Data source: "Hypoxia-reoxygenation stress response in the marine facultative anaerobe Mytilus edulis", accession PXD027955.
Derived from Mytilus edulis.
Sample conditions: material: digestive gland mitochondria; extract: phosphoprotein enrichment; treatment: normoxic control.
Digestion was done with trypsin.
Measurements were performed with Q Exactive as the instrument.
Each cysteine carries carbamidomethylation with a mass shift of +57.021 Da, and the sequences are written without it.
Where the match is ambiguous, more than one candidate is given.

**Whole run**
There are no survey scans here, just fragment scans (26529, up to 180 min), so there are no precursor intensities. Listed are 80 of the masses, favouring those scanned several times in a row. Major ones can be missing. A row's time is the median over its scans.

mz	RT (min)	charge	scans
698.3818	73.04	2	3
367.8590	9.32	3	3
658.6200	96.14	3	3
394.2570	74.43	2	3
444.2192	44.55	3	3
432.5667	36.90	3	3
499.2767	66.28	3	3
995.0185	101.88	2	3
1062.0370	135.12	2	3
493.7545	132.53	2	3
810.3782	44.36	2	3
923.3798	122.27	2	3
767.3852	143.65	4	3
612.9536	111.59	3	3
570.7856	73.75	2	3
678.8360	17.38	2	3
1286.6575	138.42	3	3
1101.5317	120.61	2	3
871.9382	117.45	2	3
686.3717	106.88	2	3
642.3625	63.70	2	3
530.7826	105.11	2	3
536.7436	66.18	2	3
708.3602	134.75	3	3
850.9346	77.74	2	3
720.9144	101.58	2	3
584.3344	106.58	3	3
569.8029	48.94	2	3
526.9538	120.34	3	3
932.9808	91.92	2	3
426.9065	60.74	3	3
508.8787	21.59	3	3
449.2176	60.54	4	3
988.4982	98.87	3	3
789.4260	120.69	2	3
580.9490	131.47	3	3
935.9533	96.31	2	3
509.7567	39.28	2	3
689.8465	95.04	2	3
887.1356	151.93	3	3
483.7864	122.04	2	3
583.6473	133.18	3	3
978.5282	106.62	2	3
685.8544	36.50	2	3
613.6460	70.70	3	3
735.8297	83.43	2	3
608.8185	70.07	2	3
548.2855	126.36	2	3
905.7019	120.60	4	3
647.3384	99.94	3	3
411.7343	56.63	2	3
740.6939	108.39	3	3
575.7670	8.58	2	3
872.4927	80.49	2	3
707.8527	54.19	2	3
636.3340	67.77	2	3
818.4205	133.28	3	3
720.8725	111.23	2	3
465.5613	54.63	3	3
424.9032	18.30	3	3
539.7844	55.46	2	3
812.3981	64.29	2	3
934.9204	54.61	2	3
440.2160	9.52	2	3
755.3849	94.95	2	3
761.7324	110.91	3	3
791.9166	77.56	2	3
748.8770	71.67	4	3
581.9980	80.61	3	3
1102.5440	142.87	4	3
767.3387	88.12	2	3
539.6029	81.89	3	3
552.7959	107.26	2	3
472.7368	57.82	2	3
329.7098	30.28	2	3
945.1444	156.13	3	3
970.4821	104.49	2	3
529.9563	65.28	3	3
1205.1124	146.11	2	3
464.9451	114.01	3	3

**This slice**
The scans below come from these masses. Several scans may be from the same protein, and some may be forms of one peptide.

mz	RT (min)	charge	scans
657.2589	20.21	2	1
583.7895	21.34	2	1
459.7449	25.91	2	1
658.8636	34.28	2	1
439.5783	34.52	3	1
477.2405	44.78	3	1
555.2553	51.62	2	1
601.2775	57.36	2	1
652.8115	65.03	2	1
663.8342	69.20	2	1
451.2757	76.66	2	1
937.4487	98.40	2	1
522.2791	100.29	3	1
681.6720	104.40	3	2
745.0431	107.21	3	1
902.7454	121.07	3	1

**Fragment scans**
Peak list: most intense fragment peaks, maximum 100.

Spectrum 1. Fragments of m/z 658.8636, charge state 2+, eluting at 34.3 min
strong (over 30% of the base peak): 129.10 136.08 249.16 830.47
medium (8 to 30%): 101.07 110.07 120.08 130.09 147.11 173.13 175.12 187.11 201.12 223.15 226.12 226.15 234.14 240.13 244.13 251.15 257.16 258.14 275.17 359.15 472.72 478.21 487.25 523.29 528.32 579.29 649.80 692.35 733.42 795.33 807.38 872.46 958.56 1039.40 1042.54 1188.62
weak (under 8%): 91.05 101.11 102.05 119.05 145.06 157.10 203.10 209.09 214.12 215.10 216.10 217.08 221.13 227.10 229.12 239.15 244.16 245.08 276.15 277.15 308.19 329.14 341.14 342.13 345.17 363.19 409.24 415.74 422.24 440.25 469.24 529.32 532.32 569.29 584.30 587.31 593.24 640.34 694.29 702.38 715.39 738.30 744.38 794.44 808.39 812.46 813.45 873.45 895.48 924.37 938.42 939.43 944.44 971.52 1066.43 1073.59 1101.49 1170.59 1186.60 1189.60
Peak labels: 147.11 y(1) +K; 275.17 y(2) +Q; 422.24 y(3) +F; 523.29 y(4) +T; 733.42 y(6) +PI; 830.47 y(7) +P; 415.74 y(7)²⁺; 958.56 y(8) +K; 1073.59 y(9) +D; 1188.62 y(10) +D; 244.13 b(2) +KD; 359.15 b(3) +D; 487.25 b(4) +K; 584.30 b(5) +P; 794.44 b(7) +PI; 895.48 b(8) +T; 1042.54 b(9) +F; 1170.59 b(10) +Q; 129.10 y(1)-H2O; 130.09 y(1)-NH3; 257.16 y(2)-H2O; 258.14 y(2)-NH3; 812.46 y(7)-H2O; 813.45 y(7)-NH3; 226.12 b(2)-H2O; 227.10 b(2)-NH3; 341.14 b(3)-H2O; 342.13 b(3)-NH3; 469.24 b(4)-H2O; 101.11 a(1); 308.19 internal PPI; 409.24 internal PPIT; 101.07 imm. Q; 120.08 imm. F
Sequences that fit:
* KDDKPPITFQK (99%)

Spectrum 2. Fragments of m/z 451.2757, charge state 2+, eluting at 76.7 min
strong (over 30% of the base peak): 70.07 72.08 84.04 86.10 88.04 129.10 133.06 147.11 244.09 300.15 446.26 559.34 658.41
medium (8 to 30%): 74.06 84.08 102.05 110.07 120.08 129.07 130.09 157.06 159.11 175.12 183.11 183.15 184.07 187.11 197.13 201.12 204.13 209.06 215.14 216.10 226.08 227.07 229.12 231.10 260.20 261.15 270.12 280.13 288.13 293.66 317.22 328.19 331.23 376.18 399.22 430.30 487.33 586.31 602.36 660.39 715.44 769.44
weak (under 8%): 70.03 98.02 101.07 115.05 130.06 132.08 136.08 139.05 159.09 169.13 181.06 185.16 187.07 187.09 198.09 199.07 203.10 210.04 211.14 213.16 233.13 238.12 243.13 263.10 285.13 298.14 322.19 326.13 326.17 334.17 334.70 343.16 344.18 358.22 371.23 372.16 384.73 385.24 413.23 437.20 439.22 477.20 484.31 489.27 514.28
Peak labels: nothing assigned
Sequences that fit: not identified

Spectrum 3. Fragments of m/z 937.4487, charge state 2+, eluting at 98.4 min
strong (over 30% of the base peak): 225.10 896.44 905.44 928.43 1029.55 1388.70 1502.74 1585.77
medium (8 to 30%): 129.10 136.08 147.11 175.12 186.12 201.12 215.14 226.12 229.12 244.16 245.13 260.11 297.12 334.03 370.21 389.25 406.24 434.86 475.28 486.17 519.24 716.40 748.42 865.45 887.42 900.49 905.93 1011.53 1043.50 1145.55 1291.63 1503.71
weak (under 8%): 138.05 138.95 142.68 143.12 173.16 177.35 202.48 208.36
Peak labels: 175.12 y(1) +R; 716.40 y(6); 1029.55 y(9) +EIA; 1291.63 y(11) +FD; 1388.70 y(12) +P; 1502.74 y(13) +N; 225.10 b(2) +HS; 486.17 b(4) +M[Oxidation]N; 1011.53 y(9)-H2O; 1585.77 y(14)-CH4SO; 905.44 parent-CH4SO²⁺; 928.43 parent-H2O²⁺; 245.13 internal PF
Sequences that fit:
* HSM[Oxidation]NPFDEIAIEEAVR (90%)

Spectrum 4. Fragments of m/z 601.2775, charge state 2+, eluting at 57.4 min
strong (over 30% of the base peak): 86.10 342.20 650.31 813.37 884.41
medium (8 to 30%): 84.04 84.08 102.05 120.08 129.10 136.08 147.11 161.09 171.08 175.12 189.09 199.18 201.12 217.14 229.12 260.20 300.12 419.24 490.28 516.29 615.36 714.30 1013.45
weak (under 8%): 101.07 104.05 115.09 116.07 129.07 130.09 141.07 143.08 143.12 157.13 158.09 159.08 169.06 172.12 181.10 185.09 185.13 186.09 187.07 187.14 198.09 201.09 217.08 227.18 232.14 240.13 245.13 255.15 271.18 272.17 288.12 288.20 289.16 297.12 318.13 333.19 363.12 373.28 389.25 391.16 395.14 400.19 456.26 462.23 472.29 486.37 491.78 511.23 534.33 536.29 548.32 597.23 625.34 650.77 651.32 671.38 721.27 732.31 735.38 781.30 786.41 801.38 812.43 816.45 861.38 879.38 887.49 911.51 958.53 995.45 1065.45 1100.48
Peak labels: 175.12 y(1) +R; 288.20 y(2) +I; 419.24 y(3) +M; 490.28 y(4) +A; 650.31 y(5) +C; 813.37 y(6) +Y; 884.41 y(7) +A; 1013.45 y(8) +E; 1100.48 y(9) +S; 189.09 b(2) +TS; 318.13 b(3) +E; 158.09 y(1)-NH3; 271.18 y(2)-NH3; 171.08 b(2)-H2O; 300.12 b(3)-H2O; 161.09 a(2); 288.12 internal SEA; 363.12 internal CAM; 395.14 internal AYC; 84.04 imm. E-H2O; 86.10 imm. L/I; 102.05 imm. E; 104.05 imm. M; 136.08 imm. Y
Sequences that fit:
* TSEAYCAMIR (90%)

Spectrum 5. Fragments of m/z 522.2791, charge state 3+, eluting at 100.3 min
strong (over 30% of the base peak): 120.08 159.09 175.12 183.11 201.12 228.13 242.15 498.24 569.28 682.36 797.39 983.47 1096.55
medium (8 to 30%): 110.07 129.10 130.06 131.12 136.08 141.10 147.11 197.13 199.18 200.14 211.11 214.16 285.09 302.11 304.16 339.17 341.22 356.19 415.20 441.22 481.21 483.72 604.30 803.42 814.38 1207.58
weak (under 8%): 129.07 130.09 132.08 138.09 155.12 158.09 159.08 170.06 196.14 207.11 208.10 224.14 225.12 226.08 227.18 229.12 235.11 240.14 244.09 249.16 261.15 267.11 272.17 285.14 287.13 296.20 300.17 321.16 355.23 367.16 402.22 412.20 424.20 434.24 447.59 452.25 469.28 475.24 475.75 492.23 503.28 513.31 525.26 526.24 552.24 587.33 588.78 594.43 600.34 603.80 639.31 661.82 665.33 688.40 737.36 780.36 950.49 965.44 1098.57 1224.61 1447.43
Peak labels: 175.12 y(1) +R; 304.16 y(2) +E; 441.22 y(3) +H; 498.24 y(4) +G; 569.28 y(5) +A; 682.36 y(6) +I; 797.39 y(7) +D; 983.47 y(8) +W; 492.23 y(8)²⁺; 1096.55 y(9) +L; 1224.61 y(10) +Q; 228.13 b(2) +IN; 341.22 b(3) +L; 469.28 b(4) +Q; 158.09 y(1)-NH3; 287.13 y(2)-NH3; 424.20 y(3)-NH3; 481.21 y(4)-NH3; 665.33 y(6)-NH3; 780.36 y(7)-NH3; 483.72 y(8)-NH3²⁺; 1207.58 y(10)-NH3; 603.80 y(10)-H2O²⁺; 211.11 b(2)-NH3; 452.25 b(4)-NH3; 200.14 a(2); 129.07 internal AG; 201.12 internal DI-CO; 214.16 internal LQ-CO; 229.12 internal DI; 242.15 internal LQ; 267.11 internal HE; 272.17 internal LW-CO; 300.17 internal LW; 302.11 internal WD; 355.23 internal LQL; 356.19 internal NLQ; 415.20 internal LWD; 110.07 imm. H; 159.09 imm. W
Sequences that fit:
* INLQLWDIAGHER (99%)

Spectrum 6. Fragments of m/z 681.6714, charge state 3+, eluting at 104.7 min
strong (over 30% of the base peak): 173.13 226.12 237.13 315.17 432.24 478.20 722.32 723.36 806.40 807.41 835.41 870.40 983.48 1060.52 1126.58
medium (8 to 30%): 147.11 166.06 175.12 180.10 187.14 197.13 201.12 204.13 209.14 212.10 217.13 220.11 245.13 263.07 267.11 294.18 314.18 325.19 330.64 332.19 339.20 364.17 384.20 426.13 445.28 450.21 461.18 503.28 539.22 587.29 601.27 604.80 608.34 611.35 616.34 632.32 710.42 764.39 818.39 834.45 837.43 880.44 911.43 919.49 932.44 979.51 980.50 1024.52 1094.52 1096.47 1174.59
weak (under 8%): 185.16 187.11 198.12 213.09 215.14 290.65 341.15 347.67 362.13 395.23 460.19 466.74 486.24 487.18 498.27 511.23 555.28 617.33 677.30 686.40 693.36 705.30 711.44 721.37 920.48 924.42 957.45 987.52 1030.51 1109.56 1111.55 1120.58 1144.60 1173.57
Peak labels: 147.11 y(1) +K; 204.13 y(2) +G; 332.19 y(3) +Q; 445.28 y(4) +I; 608.34 y(5) +Y; 723.36 y(6) +D; 870.40 y(7) +M[Oxidation]; 983.48 y(8) +L; 1111.55 y(9) +Q; 604.80 y(10)²⁺ +P; 212.10 b(2) +NP; 341.15 b(3) +E; 478.20 b(4) +H; 722.32 b(6) +PF; 835.41 b(7) +L; 466.74 b(8)²⁺ +P; 1060.52 b(9) +Q; 187.11 y(2)-NH3; 314.18 y(3)-H2O; 315.17 y(3)-NH3; 919.49 y(8)-CH4SO; 1094.52 y(9)-NH3; 1144.60 y(10)-CH4SO; 460.19 b(4)-H2O; 461.18 b(4)-NH3; 705.30 b(6)-NH3; 818.39 b(7)-NH3; 911.43 b(15)-H2O²⁺; 450.21 a(4); 807.41 a(7); 339.20 internal LPQ; 426.13 internal M[Oxidation]DY; 486.24 internal PQLM[Oxidation]; 511.23 internal EHPF; 539.22 internal LM[Oxidation]DY; 601.27 internal PQLM[Oxidation]D; 721.37 internal PEHPFL
Sequences that fit:
* NPEHPFLPQLM[Oxidation]DYIQGK (99%)
Likely interfering peptide: KYPNIFAIGDCFNAPTSK, 3+, precursor 681.67. Ions: 432.24 y(4); 503.28 y(5); 616.34 b(5); 764.39 y(7); 834.45 b(7); 924.42 y(8); 1096.47 y(10)

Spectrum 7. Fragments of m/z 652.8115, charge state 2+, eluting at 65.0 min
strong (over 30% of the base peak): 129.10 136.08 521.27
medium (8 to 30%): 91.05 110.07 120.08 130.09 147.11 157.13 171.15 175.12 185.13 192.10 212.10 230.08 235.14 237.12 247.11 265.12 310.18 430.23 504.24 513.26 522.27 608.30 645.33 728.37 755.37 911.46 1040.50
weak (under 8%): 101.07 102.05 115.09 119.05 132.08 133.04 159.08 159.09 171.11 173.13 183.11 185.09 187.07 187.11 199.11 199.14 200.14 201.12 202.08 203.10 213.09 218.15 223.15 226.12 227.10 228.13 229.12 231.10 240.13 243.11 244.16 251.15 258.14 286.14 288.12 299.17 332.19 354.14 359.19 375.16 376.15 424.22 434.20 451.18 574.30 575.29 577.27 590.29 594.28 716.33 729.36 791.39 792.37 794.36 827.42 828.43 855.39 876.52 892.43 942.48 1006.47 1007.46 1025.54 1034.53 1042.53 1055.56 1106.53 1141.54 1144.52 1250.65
Peak labels: 147.11 y(1) +K; 310.18 y(2) +Y; 424.22 y(3) +N; 521.27 y(4) +P; 608.30 y(5) +S; 755.37 y(6) +F; 911.46 y(8) +GV; 1040.50 y(9) +E; 1141.54 y(10) +T; 265.12 b(2) +YT; 451.18 b(4) +EG; 129.10 y(1)-H2O; 130.09 y(1)-NH3; 504.24 y(4)-NH3; 590.29 y(5)-H2O; 247.11 b(2)-H2O; 376.15 b(3)-H2O; 237.12 a(2); 286.14 internal EGV; 288.12 internal TEG; 375.16 internal PNY; 102.05 imm. E; 120.08 imm. F; 136.08 imm. Y
Sequences that fit:
* YTEGVFSPNYK (99%)

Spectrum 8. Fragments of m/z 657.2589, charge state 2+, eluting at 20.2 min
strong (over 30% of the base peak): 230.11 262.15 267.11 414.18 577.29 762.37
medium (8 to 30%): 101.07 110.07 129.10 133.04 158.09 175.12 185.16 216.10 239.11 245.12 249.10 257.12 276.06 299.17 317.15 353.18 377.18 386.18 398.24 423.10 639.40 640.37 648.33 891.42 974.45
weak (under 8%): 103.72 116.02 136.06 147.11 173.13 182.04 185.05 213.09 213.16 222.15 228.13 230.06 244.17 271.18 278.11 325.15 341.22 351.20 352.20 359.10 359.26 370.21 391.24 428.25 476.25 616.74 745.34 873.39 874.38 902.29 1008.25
Peak labels: 175.12 y(1) +R; 262.15 y(2) +S; 377.18 y(3) +D; 476.25 y(4) +V; 577.29 y(5) +T; 648.33 y(6) +A; 762.37 y(7) +N; 891.42 y(8) +E; 276.06 b(2) +CD; 423.10 b(3) +M[Oxidation]; 158.09 y(1)-NH3; 245.12 y(2)-NH3; 745.34 y(7)-NH3; 874.38 y(8)-NH3; 974.45 y(9)-CH4SO; 359.10 b(3)-CH4SO; 133.04 a(1)
Sequences that fit:
* CDM[Oxidation]ENATVDSR (99%)

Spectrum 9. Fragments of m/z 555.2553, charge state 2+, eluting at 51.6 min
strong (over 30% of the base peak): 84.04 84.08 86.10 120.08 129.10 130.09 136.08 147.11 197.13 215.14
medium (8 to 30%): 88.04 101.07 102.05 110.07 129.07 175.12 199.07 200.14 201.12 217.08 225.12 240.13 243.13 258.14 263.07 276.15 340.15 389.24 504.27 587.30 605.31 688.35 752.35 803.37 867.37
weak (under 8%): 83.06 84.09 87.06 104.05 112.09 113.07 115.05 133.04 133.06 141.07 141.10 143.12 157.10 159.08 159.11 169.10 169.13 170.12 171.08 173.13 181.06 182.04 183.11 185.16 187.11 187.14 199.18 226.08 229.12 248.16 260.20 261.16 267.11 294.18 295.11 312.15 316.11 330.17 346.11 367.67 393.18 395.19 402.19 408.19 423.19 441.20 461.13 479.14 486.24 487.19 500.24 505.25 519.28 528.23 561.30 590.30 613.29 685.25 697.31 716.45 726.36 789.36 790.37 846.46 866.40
Peak labels: 147.11 y(1) +K; 276.15 y(2) +E; 389.24 y(3) +L; 504.27 y(4) +D; 605.31 y(5) +T; 752.35 y(6) +M[Oxidation]; 867.37 y(7) +D; 243.13 b(2) +EL; 129.10 y(1)-H2O; 130.09 y(1)-NH3; 258.14 y(2)-H2O; 587.30 y(5)-H2O; 688.35 y(6)-CH4SO; 367.67 y(6)-H2O²⁺; 803.37 y(7)-CH4SO; 225.12 b(2)-H2O; 340.15 b(3)-H2O; 441.20 b(4)-CH4SO; 487.19 b(4)-H2O; 102.05 a(1); 215.14 a(2); 330.17 a(3); 199.07 internal TD-H2O; 201.12 internal LD-CO; 217.08 internal TD; 229.12 internal LD; 263.07 internal DM[Oxidation]; 479.14 internal DM[Oxidation]TD; 84.04 imm. E-H2O; 84.08 imm. K-NH3; 86.10 imm. L/I; 88.04 imm. D; 104.05 imm. M
Sequences that fit:
* ELDM[Oxidation]TDLEK (99%)

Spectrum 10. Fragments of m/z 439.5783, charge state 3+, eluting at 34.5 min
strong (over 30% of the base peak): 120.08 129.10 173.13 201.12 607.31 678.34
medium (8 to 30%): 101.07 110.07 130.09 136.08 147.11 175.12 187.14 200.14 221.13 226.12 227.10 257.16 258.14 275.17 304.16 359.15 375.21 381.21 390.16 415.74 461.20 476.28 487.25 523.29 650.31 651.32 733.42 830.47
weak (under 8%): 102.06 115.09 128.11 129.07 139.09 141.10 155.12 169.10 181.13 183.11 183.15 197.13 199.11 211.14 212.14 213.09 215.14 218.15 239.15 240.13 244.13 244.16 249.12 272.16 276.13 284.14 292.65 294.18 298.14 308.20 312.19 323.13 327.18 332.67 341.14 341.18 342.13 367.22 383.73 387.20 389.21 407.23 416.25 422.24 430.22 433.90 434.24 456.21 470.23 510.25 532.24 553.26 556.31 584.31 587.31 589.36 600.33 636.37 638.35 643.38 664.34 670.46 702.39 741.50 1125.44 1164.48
Same neutral mass as scan 1, at another charge and at about the same time. Recurring here: that scan's b(5), y(1), y(2), y(3), y(4), y(6), y(7) and y(7)²⁺.
Peak labels: 147.11 y(1) +K; 275.17 y(2) +Q; 422.24 y(3) +F; 523.29 y(4) +T; 636.37 y(5) +I; 733.42 y(6) +P; 367.22 y(6)²⁺; 830.47 y(7) +P; 415.74 y(7)²⁺; 244.13 b(2) +KD; 359.15 b(3) +D; 487.25 b(4) +K; 584.31 b(5) +P; 292.65 b(5)²⁺; 341.18 b(6)²⁺ +P; 129.10 y(1)-H2O; 130.09 y(1)-NH3; 257.16 y(2)-H2O; 258.14 y(2)-NH3; 407.23 y(7)-NH3²⁺; 226.12 b(2)-H2O; 227.10 b(2)-NH3; 341.14 b(3)-H2O; 342.13 b(3)-NH3; 470.23 b(4)-NH3; 284.14 b(5)-NH3²⁺; 664.34 b(6)-NH3; 332.67 b(6)-NH3²⁺; 389.21 b(7)-NH3²⁺; 556.31 a(5); 433.90 parent-NH3³⁺; 294.18 internal PIT-H2O; 308.20 internal PPI; 312.19 internal PIT; 456.21 internal DDKP; 101.07 imm. Q; 120.08 imm. F; 434.24 parent-NH3³⁺ 13C
Sequences that fit:
* KDDKPPITFQK (99%)
Likely interfering peptide: SLAPEYAK, 2+, precursor 439.73. Ions: 201.12 b(2); 218.15 y(2); 272.16 b(3); 381.21 y(3); 510.25 y(4); 607.31 y(5); 678.34 y(6)

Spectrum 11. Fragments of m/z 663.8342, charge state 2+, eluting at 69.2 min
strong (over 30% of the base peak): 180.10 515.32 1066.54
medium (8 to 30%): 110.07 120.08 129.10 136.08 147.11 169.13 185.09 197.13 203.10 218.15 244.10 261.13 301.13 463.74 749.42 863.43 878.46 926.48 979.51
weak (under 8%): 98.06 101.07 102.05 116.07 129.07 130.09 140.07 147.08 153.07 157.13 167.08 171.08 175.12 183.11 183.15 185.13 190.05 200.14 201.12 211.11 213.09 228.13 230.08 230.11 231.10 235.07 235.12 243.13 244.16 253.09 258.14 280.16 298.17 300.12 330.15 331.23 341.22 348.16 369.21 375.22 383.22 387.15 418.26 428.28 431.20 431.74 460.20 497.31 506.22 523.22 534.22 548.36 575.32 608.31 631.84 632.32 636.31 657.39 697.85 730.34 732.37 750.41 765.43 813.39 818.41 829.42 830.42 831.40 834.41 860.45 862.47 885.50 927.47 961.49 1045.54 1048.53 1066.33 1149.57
Peak labels: 147.11 y(1) +K; 218.15 y(2) +A; 331.23 y(3) +L; 418.26 y(4) +S; 515.32 y(5) +P; 749.42 y(7) +SF; 878.46 y(8) +E; 979.51 y(9) +T; 1066.54 y(10) +S; 261.13 b(2) +LM[Oxidation]; 348.16 b(3) +S; 129.10 y(1)-H2O; 130.09 y(1)-NH3; 200.14 y(2)-H2O; 201.12 y(2)-NH3; 497.31 y(5)-H2O; 860.45 y(8)-H2O; 961.49 y(9)-H2O; 1048.53 y(10)-H2O; 1149.57 y(11)-CH4SO; 197.13 b(2)-CH4SO; 330.15 b(3)-H2O; 431.20 b(4)-H2O; 631.84 parent-CH4SO²⁺; 280.16 internal PSL-H2O; 298.17 internal PSL; 369.21 internal PSLA; 102.05 imm. E; 120.08 imm. F
Sequences that fit:
* LM[Oxidation]STESFPSLAK (99%)

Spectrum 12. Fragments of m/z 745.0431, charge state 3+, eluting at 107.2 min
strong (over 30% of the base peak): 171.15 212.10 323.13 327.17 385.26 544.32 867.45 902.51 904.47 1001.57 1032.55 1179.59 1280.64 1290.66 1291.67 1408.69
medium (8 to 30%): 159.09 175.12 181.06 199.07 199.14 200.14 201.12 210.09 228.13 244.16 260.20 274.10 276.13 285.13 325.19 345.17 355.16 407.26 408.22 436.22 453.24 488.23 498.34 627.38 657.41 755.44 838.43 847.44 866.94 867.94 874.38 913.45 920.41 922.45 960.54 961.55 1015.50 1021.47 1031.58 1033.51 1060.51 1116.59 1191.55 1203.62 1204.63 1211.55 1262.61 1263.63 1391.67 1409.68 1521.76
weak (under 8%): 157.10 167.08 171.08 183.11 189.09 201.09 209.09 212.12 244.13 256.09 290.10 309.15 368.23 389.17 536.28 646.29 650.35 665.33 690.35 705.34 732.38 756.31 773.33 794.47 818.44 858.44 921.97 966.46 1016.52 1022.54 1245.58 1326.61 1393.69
Peak labels: 260.20 y(2) +LK; 407.26 y(3) +F; 544.32 y(4) +H; 657.41 y(5) +L; 904.47 y(7) +SC; 1179.59 y(9) +FQ; 1280.64 y(10) +T; 1408.69 y(11) +Q; 1521.76 y(12) +I; 866.94 y(14)²⁺ +PN; 274.10 b(3) +ESG; 1015.50 y(8)-NH3; 1262.61 y(10)-H2O; 1263.63 y(10)-NH3; 1391.67 y(11)-NH3; 858.44 y(14)-NH3²⁺; 921.97 y(15)-H2O²⁺; 922.45 y(15)-NH3²⁺; 199.07 b(2)-H2O; 256.09 b(3)-H2O; 355.16 b(4)-H2O; 189.09 a(2); 244.13 internal SGV; 325.19 internal VQP; 453.24 internal QPNI; 867.45 y(14)²⁺ 13C
Sequences that fit:
* ESGVQPNIQTFQSCLHFLK (99%)

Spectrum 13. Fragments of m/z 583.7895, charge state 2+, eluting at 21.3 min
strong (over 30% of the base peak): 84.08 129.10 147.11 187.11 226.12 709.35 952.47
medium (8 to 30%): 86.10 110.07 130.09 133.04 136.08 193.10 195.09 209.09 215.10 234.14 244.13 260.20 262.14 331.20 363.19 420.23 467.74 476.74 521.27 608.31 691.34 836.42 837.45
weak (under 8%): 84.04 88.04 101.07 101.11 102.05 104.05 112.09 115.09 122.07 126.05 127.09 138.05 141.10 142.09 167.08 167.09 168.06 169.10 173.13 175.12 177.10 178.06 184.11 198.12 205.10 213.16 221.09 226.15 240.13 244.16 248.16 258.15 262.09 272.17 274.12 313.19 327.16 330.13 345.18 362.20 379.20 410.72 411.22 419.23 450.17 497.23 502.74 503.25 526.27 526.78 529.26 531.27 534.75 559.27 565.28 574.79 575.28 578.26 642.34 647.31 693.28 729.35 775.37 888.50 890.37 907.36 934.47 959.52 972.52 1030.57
Peak labels: 147.11 y(1) +K; 260.20 y(2) +L; 420.23 y(3) +C; 521.27 y(4) +T; 608.31 y(5) +S; 709.35 y(6) +T; 837.45 y(7) +K; 419.23 y(7)²⁺; 952.47 y(8) +D; 476.74 y(8)²⁺; 526.27 y(9)²⁺ +V; 215.10 b(2) +DV; 330.13 b(3) +D; 559.27 b(5) +KT; 129.10 y(1)-H2O; 130.09 y(1)-NH3; 691.34 y(6)-H2O; 934.47 y(8)-H2O; 467.74 y(8)-H2O²⁺; 88.04 a(1); 187.11 a(2); 574.79 parent-H2O²⁺; 575.28 parent-NH3²⁺; 244.13 internal DK; 262.09 internal TC; 274.12 internal CL; 327.16 internal DKT-H2O; 345.18 internal DKT; 450.17 internal TSTC; 84.08 imm. K-NH3; 86.10 imm. L/I; 101.11 imm. K; 133.04 imm. C(cam); 526.78 y(9)²⁺ 13C
Sequences that fit:
* DVDKTSTCLK (99%)

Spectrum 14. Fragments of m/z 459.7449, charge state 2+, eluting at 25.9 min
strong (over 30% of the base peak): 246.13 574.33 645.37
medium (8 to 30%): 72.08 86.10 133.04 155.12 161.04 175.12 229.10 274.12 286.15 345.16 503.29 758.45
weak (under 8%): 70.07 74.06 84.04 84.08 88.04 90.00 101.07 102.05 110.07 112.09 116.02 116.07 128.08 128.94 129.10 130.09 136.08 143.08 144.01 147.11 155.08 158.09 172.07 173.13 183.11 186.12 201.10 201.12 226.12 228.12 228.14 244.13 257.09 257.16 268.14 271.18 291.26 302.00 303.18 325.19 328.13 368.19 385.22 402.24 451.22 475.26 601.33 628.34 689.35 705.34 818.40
Peak labels: 175.12 y(1) +R; 303.18 y(2) +Q; 402.24 y(3) +V; 503.29 y(4) +T; 574.33 y(5) +A; 645.37 y(6) +A; 758.45 y(7) +L; 274.12 b(2) +CL; 345.16 b(3) +A; 158.09 y(1)-NH3; 286.15 y(2)-NH3; 385.22 y(3)-NH3; 628.34 y(6)-NH3; 133.04 a(1); 246.13 a(2); 143.08 internal AA; 173.13 internal TV-CO; 183.11 internal TV-H2O; 201.12 internal TV; 226.12 internal AAT-H2O; 228.14 internal VQ; 244.13 internal AAT; 72.08 imm. V; 74.06 imm. T; 84.04 imm. Q-NH3; 86.10 imm. L/I; 101.07 imm. Q; 112.09 imm. R-NH3
Sequences that fit:
* CLAATVQR (99%)

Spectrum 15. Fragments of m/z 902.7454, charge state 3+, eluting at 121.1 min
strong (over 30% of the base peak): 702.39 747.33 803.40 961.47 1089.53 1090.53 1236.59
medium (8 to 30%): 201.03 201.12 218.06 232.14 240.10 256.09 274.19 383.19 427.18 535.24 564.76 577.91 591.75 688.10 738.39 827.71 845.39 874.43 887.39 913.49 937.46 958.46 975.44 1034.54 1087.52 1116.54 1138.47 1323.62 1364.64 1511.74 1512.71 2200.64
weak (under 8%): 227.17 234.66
Peak labels: 274.19 y(2) +VR; 702.39 y(5) +LWE; 874.43 y(7) +GD; 961.47 y(8) +S; 1089.53 y(9) +Q; 1236.59 y(10) +F; 1364.64 y(11) +Q; 218.06 b(2) +GC; 1090.53 y(9) 13C
Sequences that fit:
* GCEQYGLEKEFQFQSGDLWEVR with an M+1 precursor (55%)
* GCEQYGLEKEFQ[Deamidated]FQSGDLWEVR (20%)
* GCEQ[Deamidated]YGLEKEFQFQSGDLWEVR (15%)
Either deamidation, or the instrument picked a heavier isotope.

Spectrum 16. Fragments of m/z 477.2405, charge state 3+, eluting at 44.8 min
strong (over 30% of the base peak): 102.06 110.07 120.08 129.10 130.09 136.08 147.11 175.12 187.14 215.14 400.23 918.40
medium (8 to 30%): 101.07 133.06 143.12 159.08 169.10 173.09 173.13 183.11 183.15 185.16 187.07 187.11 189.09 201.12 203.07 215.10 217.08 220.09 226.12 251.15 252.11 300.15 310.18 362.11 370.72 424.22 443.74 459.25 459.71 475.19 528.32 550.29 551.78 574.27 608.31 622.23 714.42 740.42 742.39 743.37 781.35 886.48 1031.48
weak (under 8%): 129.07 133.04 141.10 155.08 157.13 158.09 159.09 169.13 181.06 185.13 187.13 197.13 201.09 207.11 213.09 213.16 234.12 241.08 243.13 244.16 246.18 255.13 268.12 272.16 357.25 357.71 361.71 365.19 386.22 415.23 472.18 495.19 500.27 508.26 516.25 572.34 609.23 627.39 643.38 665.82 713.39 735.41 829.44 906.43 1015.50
Peak labels: 147.11 y(1) +K; 310.18 y(2) +Y; 424.22 y(3) +N; 781.35 y(6) +NQD; 918.40 y(7) +H; 459.71 y(7)²⁺; 1031.48 y(8) +L; 516.25 y(8)²⁺; 608.31 y(10)²⁺ +AL; 665.82 y(11)²⁺ +D; 215.10 b(2) +VD; 129.10 y(1)-H2O; 130.09 y(1)-NH3; 551.78 b(10)-H2O²⁺; 187.11 a(2); 300.15 internal DAL; 365.19 internal LHN; 472.18 internal NQDN; 495.19 internal HNQD; 101.07 imm. Q; 110.07 imm. H; 136.08 imm. Y
Sequences that fit:
* VDALLHNQDNYK (99%)

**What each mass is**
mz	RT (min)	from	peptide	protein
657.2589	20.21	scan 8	CDM[Oxidation]ENATVDSR	Ras-related protein Rab (A0A8S3PUJ6)
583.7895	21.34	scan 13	DVDKTSTCLK	Small ribosomal subunit protein mS39 (A0A8S3UPG8)
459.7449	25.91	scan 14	CLAATVQR	Small ribosomal subunit protein mS39 (A0A8S3UPG8)
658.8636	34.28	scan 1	KDDKPPITFQK	Calponin-homology (CH) domain-containing protein (A0A8S3VAN8)
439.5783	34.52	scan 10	KDDKPPITFQK	Calponin-homology (CH) domain-containing protein (A0A8S3VAN8)
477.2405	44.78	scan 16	VDALLHNQDNYK	Small ribosomal subunit protein mS39 (A0A8S3UPG8)
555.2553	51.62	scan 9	ELDM[Oxidation]TDLEK	Small ribosomal subunit protein mS39 (A0A8S3UPG8)
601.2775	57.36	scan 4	TSEAYCAMIR	Small ribosomal subunit protein mS39 (A0A8S3UPG8)
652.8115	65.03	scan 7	YTEGVFSPNYK	Ras-related protein Rab (A0A8S3PUJ6)
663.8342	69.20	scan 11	LM[Oxidation]STESFPSLAK	Small ribosomal subunit protein mS39 (A0A8S3UPG8)
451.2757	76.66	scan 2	not assigned	-
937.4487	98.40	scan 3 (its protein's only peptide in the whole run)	HSM[Oxidation]NPFDEIAIEEAVR	Electron transfer flavoprotein subunit beta (A0A8S3QNU0) (rests on one peptide)
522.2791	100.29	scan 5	INLQLWDIAGHER	Ras-related protein Rab (A0A8S3PUJ6)
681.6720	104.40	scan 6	NPEHPFLPQLM[Oxidation]DYIQGK	Small ribosomal subunit protein mS39 (A0A8S3UPG8)
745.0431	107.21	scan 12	ESGVQPNIQTFQSCLHFLK	Small ribosomal subunit protein mS39 (A0A8S3UPG8)
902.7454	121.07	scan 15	GCEQYGLEKEFQFQSGDLWEVR with an M+1 precursor (uncertain)	Calponin-homology (CH) domain-containing protein (A0A8S3VAN8)

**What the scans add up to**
- Scans 1, 10 and 15: 2 peptides of Calponin-homology (CH) domain-containing protein (MEDL_63466, A0A8S3VAN8). These scans cover residues 77-87 and 105-126 of its 164 residues.
- Scans 4, 6, 9, 11, 12, 13, 14 and 16: 8 peptides of Small ribosomal subunit protein mS39 (MEDL_55204, A0A8S3UPG8). These scans cover residues 67-74, 201-210, 272-290, 334-350, 383-394, 579-600 and 607-615 of its 619 residues.
- Scans 5, 7 and 8: 3 peptides of Ras-related protein Rab (MEDL_841, A0A8S3PUJ6). These scans cover residues 31-41, 61-73 and 131-141 of its 220 residues.